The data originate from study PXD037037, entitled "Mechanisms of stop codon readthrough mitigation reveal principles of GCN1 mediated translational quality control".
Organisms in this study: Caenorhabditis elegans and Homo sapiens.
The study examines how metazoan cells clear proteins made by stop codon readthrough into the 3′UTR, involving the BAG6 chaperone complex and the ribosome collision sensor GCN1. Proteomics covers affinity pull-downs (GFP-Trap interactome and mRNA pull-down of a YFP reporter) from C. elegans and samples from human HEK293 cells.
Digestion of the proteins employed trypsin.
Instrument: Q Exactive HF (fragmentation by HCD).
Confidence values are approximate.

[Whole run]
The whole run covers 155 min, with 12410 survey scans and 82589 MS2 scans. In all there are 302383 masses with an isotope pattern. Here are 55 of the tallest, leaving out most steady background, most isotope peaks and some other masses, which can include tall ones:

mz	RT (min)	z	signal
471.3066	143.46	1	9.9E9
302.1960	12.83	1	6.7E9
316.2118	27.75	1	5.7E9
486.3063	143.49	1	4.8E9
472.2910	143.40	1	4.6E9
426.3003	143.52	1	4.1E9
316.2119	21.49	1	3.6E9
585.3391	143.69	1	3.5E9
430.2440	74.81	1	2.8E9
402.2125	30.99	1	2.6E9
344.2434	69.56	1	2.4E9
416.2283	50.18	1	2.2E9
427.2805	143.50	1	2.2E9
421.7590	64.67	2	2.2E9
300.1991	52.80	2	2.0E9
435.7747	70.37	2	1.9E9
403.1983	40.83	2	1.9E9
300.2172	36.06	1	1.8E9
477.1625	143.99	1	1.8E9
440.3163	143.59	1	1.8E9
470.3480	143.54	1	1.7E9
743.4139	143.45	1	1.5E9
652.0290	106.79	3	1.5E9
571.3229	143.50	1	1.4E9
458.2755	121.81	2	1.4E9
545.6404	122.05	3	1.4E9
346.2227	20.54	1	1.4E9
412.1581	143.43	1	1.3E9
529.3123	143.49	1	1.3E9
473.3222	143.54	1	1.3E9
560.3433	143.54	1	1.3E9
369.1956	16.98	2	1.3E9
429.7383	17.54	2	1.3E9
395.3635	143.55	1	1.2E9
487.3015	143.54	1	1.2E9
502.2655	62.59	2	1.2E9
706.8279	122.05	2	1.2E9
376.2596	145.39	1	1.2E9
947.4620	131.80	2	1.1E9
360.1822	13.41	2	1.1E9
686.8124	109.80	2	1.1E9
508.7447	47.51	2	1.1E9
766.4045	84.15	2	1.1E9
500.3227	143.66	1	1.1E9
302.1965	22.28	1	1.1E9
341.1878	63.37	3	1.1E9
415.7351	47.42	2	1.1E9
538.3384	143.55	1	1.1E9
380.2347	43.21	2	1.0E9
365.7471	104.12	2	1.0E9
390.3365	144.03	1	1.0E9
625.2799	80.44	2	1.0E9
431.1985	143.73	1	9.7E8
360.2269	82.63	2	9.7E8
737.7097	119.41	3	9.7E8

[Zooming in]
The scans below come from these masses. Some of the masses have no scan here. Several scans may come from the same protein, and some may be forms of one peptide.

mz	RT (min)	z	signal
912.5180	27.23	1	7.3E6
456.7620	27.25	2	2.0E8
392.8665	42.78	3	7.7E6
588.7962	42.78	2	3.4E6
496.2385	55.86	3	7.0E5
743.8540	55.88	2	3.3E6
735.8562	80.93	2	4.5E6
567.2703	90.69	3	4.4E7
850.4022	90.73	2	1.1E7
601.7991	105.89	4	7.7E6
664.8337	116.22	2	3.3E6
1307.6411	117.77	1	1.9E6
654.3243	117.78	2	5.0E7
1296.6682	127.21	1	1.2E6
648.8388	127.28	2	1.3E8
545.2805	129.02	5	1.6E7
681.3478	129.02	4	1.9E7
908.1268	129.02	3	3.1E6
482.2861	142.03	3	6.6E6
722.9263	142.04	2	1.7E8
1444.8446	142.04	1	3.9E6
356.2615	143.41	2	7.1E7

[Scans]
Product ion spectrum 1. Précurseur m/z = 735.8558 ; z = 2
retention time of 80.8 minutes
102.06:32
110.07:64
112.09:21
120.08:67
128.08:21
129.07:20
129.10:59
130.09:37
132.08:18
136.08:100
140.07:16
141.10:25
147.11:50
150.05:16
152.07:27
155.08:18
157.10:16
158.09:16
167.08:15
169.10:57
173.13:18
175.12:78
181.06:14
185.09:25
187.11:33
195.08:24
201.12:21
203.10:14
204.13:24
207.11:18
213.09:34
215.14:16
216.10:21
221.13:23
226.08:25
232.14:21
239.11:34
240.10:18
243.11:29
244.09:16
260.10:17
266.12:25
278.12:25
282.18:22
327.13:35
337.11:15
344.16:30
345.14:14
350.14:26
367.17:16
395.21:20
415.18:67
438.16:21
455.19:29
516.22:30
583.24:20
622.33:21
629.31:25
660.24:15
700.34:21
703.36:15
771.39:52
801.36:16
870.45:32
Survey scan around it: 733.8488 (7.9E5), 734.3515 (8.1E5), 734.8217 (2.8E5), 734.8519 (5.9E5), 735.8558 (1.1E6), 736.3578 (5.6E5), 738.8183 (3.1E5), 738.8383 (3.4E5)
Labelled peaks: 278.12 -> y2, 415.18 -> y3, 516.22 -> y4, 629.31 -> y5, 700.34 -> y6, 771.39 -> y7, 870.45 -> y8, 345.14 -> b3, 260.10 -> y2-H2O, 213.09 -> b2-H2O, 327.13 -> b3-H2O, 455.19 -> b4-H2O, 583.24 -> b5-H2O, 102.06 -> a1, 203.10 -> a2, 344.16 -> internal-TNQ, 367.17 -> internal-THQ, 110.07 -> imm. H
Peptide: ETNQQVAALTHQM
Confidence: 99%

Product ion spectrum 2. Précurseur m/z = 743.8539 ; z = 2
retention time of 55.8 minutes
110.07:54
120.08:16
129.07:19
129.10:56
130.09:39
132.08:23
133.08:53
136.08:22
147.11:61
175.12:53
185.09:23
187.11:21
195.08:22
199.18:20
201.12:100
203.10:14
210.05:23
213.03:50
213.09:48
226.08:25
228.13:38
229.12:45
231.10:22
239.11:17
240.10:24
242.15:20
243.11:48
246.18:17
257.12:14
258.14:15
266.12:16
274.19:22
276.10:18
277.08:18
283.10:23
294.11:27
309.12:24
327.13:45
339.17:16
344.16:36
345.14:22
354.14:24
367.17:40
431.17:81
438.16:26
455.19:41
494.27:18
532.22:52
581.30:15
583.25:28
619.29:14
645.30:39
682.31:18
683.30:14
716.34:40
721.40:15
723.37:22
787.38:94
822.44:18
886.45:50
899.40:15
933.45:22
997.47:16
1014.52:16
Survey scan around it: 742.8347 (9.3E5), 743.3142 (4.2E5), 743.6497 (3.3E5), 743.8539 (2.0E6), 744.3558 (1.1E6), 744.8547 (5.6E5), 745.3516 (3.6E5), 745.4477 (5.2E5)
Relative to scan 1, the neutral mass is about 16.00 Da heavier. Recurring here: that scan's b3. Shifted by that mass: that scan's y2 to 294.11, y3 to 431.17, y4 to 532.22, y5 to 645.30, y6 to 716.34.
Labelled peaks: 294.11 -> y2, 431.17 -> y3, 532.22 -> y4, 645.30 -> y5, 716.34 -> y6, 787.38 -> y7, 886.45 -> y8, 1014.52 -> y9, 231.10 -> b2, 345.14 -> b3, 276.10 -> y2-H2O, 277.08 -> y2-NH3, 367.17 -> y3-CH4SO, 997.47 -> y9-NH3, 213.09 -> b2-H2O, 327.13 -> b3-H2O, 455.19 -> b4-H2O, 583.25 -> b5-H2O, 682.31 -> b6-H2O, 683.30 -> b6-NH3, 203.10 -> a2, 242.15 -> internal-VAA, 344.16 -> internal-TNQ, 110.07 -> imm. H
Peptide: ETNQQVAALTHQM[+15.9949]
Confidence: 99%

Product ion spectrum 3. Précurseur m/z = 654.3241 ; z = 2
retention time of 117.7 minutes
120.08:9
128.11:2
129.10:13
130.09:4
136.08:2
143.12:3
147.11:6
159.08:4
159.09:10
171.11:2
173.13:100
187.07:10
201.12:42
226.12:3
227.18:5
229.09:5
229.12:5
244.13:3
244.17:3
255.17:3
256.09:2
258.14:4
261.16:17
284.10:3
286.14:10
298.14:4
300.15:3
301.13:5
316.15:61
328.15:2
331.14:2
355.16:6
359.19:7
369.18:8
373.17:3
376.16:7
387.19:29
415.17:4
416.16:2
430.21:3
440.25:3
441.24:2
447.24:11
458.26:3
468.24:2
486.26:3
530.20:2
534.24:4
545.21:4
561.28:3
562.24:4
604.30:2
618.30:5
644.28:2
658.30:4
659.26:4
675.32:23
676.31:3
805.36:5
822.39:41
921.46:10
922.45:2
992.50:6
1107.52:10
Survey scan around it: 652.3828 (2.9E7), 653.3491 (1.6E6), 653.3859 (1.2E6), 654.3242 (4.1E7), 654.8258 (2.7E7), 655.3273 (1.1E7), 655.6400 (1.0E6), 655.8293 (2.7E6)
Labelled peaks: 147.11 -> y1, 261.16 -> y2, 447.24 -> y3, 561.28 -> y4, 618.30 -> y5, 675.32 -> y6, 822.39 -> y7, 921.46 -> y8, 992.50 -> y9, 1107.52 -> y10, 201.12 -> b2, 316.15 -> b3, 387.19 -> b4, 486.26 -> b5, 129.10 -> y1-H2O, 130.09 -> y1-NH3, 244.13 -> y2-NH3, 430.21 -> y3-NH3, 658.30 -> y6-NH3, 805.36 -> y7-NH3, 298.14 -> b3-H2O, 369.18 -> b4-H2O, 468.24 -> b5-H2O, 173.13 -> a2, 359.19 -> a4, 458.26 -> a5, 143.12 -> internal-AV-CO, 159.08 -> internal-DA-CO, 171.11 -> internal-AV, 187.07 -> internal-DA, 229.09 -> internal-GGN, 229.12 -> internal-LD, 286.14 -> internal-DAV, 300.15 -> internal-LDA, 301.13 -> internal-NW, 376.16 -> internal-FGGN, 415.17 -> internal-NWN, 120.08 -> imm. F, 159.09 -> imm. W
Peptide: SLDAVFGGNWNK
Confidence: 99%

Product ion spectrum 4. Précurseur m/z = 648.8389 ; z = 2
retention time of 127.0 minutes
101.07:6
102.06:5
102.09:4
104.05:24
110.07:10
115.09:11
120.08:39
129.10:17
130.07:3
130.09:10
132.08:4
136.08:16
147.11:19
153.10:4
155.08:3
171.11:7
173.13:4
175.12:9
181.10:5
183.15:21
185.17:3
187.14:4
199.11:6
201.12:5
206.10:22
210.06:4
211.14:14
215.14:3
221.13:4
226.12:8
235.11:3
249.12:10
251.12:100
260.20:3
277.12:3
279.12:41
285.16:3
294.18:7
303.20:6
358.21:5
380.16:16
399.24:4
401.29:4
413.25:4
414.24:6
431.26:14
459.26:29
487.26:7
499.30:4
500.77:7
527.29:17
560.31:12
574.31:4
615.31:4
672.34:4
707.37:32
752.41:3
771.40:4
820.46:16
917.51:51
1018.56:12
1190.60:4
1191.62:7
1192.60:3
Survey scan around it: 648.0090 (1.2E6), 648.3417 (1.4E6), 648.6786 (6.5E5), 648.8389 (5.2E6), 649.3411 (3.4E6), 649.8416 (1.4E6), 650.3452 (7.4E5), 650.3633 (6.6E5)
Labelled peaks: 147.11 -> y1, 303.20 -> y3, 431.26 -> y4, 560.31 -> y5, 707.37 -> y6, 820.46 -> y7, 917.51 -> y8, 459.26 -> y8^2, 1018.56 -> y9, 279.12 -> b2, 380.16 -> b3, 129.10 -> y1-H2O, 130.09 -> y1-NH3, 413.25 -> y4-H2O, 414.24 -> y4-NH3, 500.77 -> y9-H2O^2, 574.31 -> y10-H2O^2, 251.12 -> a2, 171.11 -> internal-TP-CO, 181.10 -> internal-TP-H2O, 183.15 -> internal-PL-CO, 199.11 -> internal-TP, 211.14 -> internal-PL, 221.13 -> internal-FT-CO, 249.12 -> internal-FT, 277.12 -> internal-FE, 285.16 -> internal-QGV, 358.21 -> internal-PLF, 487.26 -> internal-PLFE, 615.31 -> internal-PLFEQ, 672.34 -> internal-PLFEQG, 101.07 -> imm. Q, 102.06 -> imm. E, 104.05 -> imm. M, 120.08 -> imm. F
Peptide: MFTPLFEQGVK
Confidence: 99%

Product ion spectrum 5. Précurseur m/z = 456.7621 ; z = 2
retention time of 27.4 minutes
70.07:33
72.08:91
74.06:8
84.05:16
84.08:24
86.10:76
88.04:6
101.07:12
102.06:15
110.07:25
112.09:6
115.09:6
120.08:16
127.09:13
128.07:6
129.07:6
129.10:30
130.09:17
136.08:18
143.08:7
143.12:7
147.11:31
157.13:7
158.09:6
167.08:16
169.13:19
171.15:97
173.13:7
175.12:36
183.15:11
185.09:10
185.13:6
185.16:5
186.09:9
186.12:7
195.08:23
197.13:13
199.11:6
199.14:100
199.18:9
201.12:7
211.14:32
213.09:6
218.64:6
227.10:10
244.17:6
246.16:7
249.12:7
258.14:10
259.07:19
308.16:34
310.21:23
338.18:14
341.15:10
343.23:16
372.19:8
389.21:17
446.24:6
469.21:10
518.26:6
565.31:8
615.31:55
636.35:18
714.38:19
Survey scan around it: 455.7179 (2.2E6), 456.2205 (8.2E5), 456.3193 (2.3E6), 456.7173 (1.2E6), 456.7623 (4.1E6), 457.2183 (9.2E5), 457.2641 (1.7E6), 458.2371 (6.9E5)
Labelled peaks: 147.11 -> y1, 389.21 -> y3, 518.26 -> y4, 615.31 -> y5, 308.16 -> y5^2, 714.38 -> y6, 199.14 -> b2, 129.10 -> y1-H2O, 130.09 -> y1-NH3, 258.14 -> y2-NH3, 372.19 -> y3-NH3, 171.15 -> a2, 169.13 -> internal-VP-CO, 197.13 -> internal-VP, 199.11 -> internal-PE-CO, 227.10 -> internal-PE, 341.15 -> internal-PEN, 469.21 -> internal-PENQ, 70.07 -> imm. P, 72.08 -> imm. V, 84.05 -> imm. E-H2O, 84.08 -> imm. K-NH3, 101.07 -> imm. Q, 102.06 -> imm. E
Peptide: VVVPENQK
Confidence: 99%

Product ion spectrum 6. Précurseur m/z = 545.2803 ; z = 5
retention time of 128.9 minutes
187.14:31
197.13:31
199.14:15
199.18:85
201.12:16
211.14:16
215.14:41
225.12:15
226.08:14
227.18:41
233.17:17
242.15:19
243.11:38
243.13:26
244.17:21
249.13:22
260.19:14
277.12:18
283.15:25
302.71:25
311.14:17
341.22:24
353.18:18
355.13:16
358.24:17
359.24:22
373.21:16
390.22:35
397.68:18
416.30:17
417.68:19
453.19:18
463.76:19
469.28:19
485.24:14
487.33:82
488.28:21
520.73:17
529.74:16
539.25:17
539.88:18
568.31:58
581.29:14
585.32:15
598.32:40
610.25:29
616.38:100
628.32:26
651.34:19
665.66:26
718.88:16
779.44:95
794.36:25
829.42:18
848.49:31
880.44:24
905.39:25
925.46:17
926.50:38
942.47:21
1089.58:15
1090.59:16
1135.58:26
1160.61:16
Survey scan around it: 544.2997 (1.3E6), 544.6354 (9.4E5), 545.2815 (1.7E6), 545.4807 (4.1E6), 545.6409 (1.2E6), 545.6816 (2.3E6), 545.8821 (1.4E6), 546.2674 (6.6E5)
Labelled peaks: 416.30 -> y3, 487.33 -> y4, 244.17 -> y4^2, 616.38 -> y5, 779.44 -> y6, 390.22 -> y6^2, 926.50 -> y7, 463.76 -> y7^2, 1089.58 -> y8, 1160.61 -> y9, 628.32 -> y15^3, 227.18 -> b2, 341.22 -> b3, 469.28 -> b4, 598.32 -> b5, 581.29 -> b5-NH3, 199.18 -> a2, 215.14 -> internal-EL-CO, 225.12 -> internal-EL-H2O, 243.11 -> internal-NQ, 243.13 -> internal-EL, 249.13 -> internal-EF-CO, 277.12 -> internal-EF, 283.15 -> internal-YF-CO, 311.14 -> internal-YF, 485.24 -> internal-LNQE, 1090.59 -> y8 M+1
Peptide: LLNQELEFETHHAAYFYEAIRK
Confidence: 99%

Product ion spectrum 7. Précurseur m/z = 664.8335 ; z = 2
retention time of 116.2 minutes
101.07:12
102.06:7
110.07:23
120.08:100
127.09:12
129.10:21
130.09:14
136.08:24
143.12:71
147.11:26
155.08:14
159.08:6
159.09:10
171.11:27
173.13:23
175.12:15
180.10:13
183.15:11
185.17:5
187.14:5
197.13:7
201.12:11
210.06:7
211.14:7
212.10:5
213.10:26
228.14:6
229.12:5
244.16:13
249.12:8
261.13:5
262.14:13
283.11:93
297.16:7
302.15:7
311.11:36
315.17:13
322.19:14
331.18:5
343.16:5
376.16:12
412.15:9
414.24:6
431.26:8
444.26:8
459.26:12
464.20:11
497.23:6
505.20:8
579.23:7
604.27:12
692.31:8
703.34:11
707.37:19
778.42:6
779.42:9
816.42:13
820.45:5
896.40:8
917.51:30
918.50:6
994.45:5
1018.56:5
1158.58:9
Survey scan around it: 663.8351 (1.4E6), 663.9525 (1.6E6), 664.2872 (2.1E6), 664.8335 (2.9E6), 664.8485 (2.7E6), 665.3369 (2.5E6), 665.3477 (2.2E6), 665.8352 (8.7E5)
Relative to scan 4, the neutral mass is about 31.99 Da heavier. The peaks in common include scan 4's y1, y4, y6, y7, y8, y8^2 and y9. Moved by the same mass: that scan's b2 to 311.11, b3 to 412.15.
Labelled peaks: 147.11 -> y1, 431.26 -> y4, 707.37 -> y6, 820.45 -> y7, 917.51 -> y8, 459.26 -> y8^2, 1018.56 -> y9, 311.11 -> b2, 412.15 -> b3, 129.10 -> y1-H2O, 130.09 -> y1-NH3, 414.24 -> y4-NH3, 283.11 -> a2, 101.07 -> imm. Q, 102.06 -> imm. E, 120.08 -> imm. F
Peptide: M[+31.9898]FTPLFEQGVK
Confidence: 85%

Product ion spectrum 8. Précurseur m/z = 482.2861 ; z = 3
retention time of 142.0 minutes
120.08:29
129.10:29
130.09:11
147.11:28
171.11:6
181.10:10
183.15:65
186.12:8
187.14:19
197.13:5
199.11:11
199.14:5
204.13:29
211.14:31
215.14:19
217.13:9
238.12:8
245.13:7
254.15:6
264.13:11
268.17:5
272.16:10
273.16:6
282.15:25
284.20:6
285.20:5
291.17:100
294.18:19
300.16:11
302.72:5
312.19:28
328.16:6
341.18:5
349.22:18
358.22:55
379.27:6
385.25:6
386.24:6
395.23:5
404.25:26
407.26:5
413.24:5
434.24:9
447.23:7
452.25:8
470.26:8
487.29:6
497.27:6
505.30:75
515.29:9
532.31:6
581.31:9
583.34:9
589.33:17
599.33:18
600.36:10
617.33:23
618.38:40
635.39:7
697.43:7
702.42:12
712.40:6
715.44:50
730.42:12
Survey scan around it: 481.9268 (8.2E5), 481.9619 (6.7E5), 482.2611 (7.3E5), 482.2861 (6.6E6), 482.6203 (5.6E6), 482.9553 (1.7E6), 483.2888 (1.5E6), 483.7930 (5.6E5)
Labelled peaks: 147.11 -> y1, 204.13 -> y2, 291.17 -> y3, 404.25 -> y4, 505.30 -> y5, 618.38 -> y6, 715.44 -> y7, 358.22 -> y7^2, 245.13 -> b2, 447.23 -> b4, 617.33 -> b6, 129.10 -> y1-H2O, 130.09 -> y1-NH3, 186.12 -> y2-H2O, 273.16 -> y3-H2O, 386.24 -> y4-H2O, 487.29 -> y5-H2O, 697.43 -> y7-H2O, 349.22 -> y7-H2O^2, 328.16 -> b3-H2O, 712.40 -> b7-H2O, 217.13 -> a2, 589.33 -> a6, 171.11 -> internal-LG, 181.10 -> internal-PT-H2O, 183.15 -> internal-LP-CO, 187.14 -> internal-TL-CO, 197.13 -> internal-TL-H2O, 199.11 -> internal-PT, 211.14 -> internal-LP, 215.14 -> internal-TL, 254.15 -> internal-TLG-H2O, 268.17 -> internal-GLP, 272.16 -> internal-TLG, 282.15 -> internal-PTT-H2O, 284.20 -> internal-LGL, 294.18 -> internal-PLT-H2O, 300.16 -> internal-PTT, 312.19 -> internal-PLT, 385.25 -> internal-TLGL, 413.24 -> internal-PTTL, 470.26 -> internal-PTTLG, 583.34 -> internal-PTTLGL, 120.08 -> imm. F
Peptide: FPTTLGLPLTISGK
Confidence: 99%

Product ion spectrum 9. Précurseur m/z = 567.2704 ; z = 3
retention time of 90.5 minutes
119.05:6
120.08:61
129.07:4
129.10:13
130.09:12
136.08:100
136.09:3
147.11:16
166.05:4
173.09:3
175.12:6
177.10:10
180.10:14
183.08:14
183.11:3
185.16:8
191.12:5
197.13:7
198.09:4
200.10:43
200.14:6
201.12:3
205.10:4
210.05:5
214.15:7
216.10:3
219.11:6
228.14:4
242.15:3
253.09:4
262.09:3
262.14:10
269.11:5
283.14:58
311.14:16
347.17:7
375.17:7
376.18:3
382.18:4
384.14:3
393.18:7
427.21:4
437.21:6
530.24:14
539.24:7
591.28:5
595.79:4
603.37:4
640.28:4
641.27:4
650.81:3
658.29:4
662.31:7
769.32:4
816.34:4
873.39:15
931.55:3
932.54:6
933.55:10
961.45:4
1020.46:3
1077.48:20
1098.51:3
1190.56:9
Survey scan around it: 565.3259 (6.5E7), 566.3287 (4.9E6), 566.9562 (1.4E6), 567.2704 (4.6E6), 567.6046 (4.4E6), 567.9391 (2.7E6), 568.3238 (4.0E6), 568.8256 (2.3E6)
Labelled peaks: 147.11 -> y1, 262.14 -> y2, 393.18 -> y3, 530.24 -> y4, 658.29 -> y5, 873.39 -> y7, 437.21 -> y7^2, 1020.46 -> y8, 1077.48 -> y9, 539.24 -> y9^2, 1190.56 -> y10, 595.79 -> y10^2, 311.14 -> b2, 382.18 -> b3, 129.10 -> y1-H2O, 130.09 -> y1-NH3, 375.17 -> y3-H2O, 640.28 -> y5-H2O, 641.27 -> y5-NH3, 769.32 -> y6-NH3, 650.81 -> y11-H2O^2, 283.14 -> a2, 177.10 -> internal-GF-CO, 191.12 -> internal-FA-CO, 198.09 -> internal-SQ-H2O, 200.10 -> internal-AQ, 205.10 -> internal-GF, 214.15 -> internal-QI-CO, 216.10 -> internal-SQ, 219.11 -> internal-FA, 242.15 -> internal-QI, 269.11 -> internal-HM, 347.17 -> internal-FAQ, 384.14 -> internal-HMD, 120.08 -> imm. F, 136.08 -> imm. Y
Peptide: YFAQIGFSQQHMDK
Confidence: 99%
Apparently also in the isolation window: IM[+15.9949]NLIHDALASQNDK (3+), giving 376.18 -> y3, 591.28 -> y5, 662.31 -> y6, 1098.51 -> y10

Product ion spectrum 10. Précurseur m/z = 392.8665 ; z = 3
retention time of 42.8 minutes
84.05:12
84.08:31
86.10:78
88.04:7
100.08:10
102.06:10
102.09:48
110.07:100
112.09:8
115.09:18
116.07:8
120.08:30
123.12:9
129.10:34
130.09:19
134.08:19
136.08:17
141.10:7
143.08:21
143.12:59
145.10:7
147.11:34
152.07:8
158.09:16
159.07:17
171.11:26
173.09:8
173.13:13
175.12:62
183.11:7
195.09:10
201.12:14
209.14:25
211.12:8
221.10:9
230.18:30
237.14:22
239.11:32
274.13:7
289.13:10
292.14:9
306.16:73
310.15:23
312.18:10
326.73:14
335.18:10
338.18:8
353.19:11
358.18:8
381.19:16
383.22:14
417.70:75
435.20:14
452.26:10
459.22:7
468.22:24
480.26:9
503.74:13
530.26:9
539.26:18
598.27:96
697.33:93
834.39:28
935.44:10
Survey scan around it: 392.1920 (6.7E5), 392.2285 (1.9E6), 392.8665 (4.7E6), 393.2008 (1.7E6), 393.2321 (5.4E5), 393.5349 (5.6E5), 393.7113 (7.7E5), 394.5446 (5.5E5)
Labelled peaks: 175.12 -> y1, 306.16 -> y2, 435.20 -> y3, 598.27 -> y4, 697.33 -> y5, 834.39 -> y6, 417.70 -> y6^2, 935.44 -> y7, 468.22 -> y7^2, 503.74 -> y8^2, 539.26 -> y9^2, 171.11 -> b2, 480.26 -> b5, 158.09 -> y1-NH3, 289.13 -> y2-NH3, 459.22 -> y7-H2O^2, 530.26 -> y9-H2O^2, 143.12 -> a2, 452.26 -> a5, 115.09 -> internal-AA-CO, 143.08 -> internal-AA, 145.10 -> internal-AT-CO, 173.09 -> internal-AT, 209.14 -> internal-HV-CO, 221.10 -> internal-TH-H2O, 237.14 -> internal-HV, 239.11 -> internal-TH, 292.14 -> internal-ATH-H2O, 310.15 -> internal-ATH, 338.18 -> internal-THV, 381.19 -> internal-AATH, 84.05 -> imm. E-H2O, 102.06 -> imm. E, 110.07 -> imm. H, 112.09 -> imm. R-NH3, 136.08 -> imm. Y
Peptide: VAATHVYEMR
Confidence: 99%

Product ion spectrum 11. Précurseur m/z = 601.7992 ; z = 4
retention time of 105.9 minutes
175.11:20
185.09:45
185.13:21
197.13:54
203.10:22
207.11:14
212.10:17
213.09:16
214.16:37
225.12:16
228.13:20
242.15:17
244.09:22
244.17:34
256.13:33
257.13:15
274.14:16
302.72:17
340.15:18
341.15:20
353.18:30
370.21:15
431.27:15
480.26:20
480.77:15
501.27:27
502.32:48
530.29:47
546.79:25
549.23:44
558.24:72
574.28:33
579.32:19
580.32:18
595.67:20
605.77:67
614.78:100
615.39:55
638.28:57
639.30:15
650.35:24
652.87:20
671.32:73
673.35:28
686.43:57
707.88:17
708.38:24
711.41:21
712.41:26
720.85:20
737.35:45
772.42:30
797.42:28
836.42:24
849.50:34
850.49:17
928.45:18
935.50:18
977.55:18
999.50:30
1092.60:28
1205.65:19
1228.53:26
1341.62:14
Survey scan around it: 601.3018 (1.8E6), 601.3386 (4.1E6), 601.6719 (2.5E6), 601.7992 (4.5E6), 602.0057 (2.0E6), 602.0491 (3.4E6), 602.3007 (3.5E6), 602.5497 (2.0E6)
Labelled peaks: 212.10 -> y3^2, 638.28 -> y5, 737.35 -> y6, 836.42 -> y7, 558.24 -> b9^2, 1228.53 -> b10, 614.78 -> b10^2, 1341.62 -> b11, 671.32 -> b11^2, 720.85 -> b12^2, 574.28 -> y5-CH4SO, 673.35 -> y6-CH4SO, 772.42 -> y7-CH4SO, 580.32 -> y10-NH3^2, 935.50 -> y16-H2O^2, 549.23 -> b9-H2O^2, 605.77 -> b10-H2O^2
Peptide: M[+15.9949]MHTRPEESLLVQVVSQM[+15.9949]EK
Confidence: 45%
Runners-up: MM[+15.9949]HTRPEESLLVQVVSQM[+15.9949]EK (45%)
Too few site-determining ions to place the modification firmly.
Apparently also in the isolation window: QLQQVLDQYALAQRK (3+), giving 242.15 -> b2, 370.21 -> b3, 431.27 -> y3, 615.39 -> y5, 686.43 -> y6

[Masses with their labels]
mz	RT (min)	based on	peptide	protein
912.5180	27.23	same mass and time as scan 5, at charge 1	VVVPENQK	vit-2 (or a close relative)
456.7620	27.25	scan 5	VVVPENQK	vit-2 (or a close relative)
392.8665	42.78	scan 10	VAATHVYEMR	vit-2 (or a close relative)
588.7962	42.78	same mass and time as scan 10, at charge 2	VAATHVYEMR	vit-2 (or a close relative)
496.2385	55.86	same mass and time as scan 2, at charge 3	ETNQQVAALTHQM[+15.9949]	vit-2 (or a close relative)
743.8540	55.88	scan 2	ETNQQVAALTHQM[+15.9949]	vit-2 (or a close relative)
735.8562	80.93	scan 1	ETNQQVAALTHQM	vit-2 (or a close relative)
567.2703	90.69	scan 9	YFAQIGFSQQHMDK	vit-2 (or a close relative)
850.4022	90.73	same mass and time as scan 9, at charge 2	YFAQIGFSQQHMDK	vit-2 (or a close relative)
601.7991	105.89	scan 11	M[+15.9949]MHTRPEESLLVQVVSQM[+15.9949]EK (site uncertain)	vit-2 (or a close relative)
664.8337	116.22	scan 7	M[+31.9898]FTPLFEQGVK	vit-2 (or a close relative)
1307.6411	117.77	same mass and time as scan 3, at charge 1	SLDAVFGGNWNK	vit-2 (or a close relative)
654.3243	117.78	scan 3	SLDAVFGGNWNK	vit-2 (or a close relative)
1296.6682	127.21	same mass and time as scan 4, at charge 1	MFTPLFEQGVK	vit-2 (or a close relative)
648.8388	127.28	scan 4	MFTPLFEQGVK	vit-2 (or a close relative)
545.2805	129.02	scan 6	LLNQELEFETHHAAYFYEAIRK	vit-2
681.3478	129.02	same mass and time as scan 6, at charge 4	LLNQELEFETHHAAYFYEAIRK	vit-2
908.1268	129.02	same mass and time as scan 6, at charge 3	LLNQELEFETHHAAYFYEAIRK	vit-2
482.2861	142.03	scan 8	FPTTLGLPLTISGK	vit-2
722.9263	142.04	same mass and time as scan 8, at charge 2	FPTTLGLPLTISGK	vit-2
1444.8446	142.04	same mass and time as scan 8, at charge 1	FPTTLGLPLTISGK	vit-2
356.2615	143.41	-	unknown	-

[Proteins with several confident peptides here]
- Scans 1, 2, 3, 4, 5, 6, 7, 8, 9, 10 and 11: 9 peptides of Vitellogenin-2 (vit-2, P05690). These scans cover residues 584-616, 690-715, 812-847, 877-897 and 926-933 of its 1613 residues. 7 of the peptides could also come from a close relative.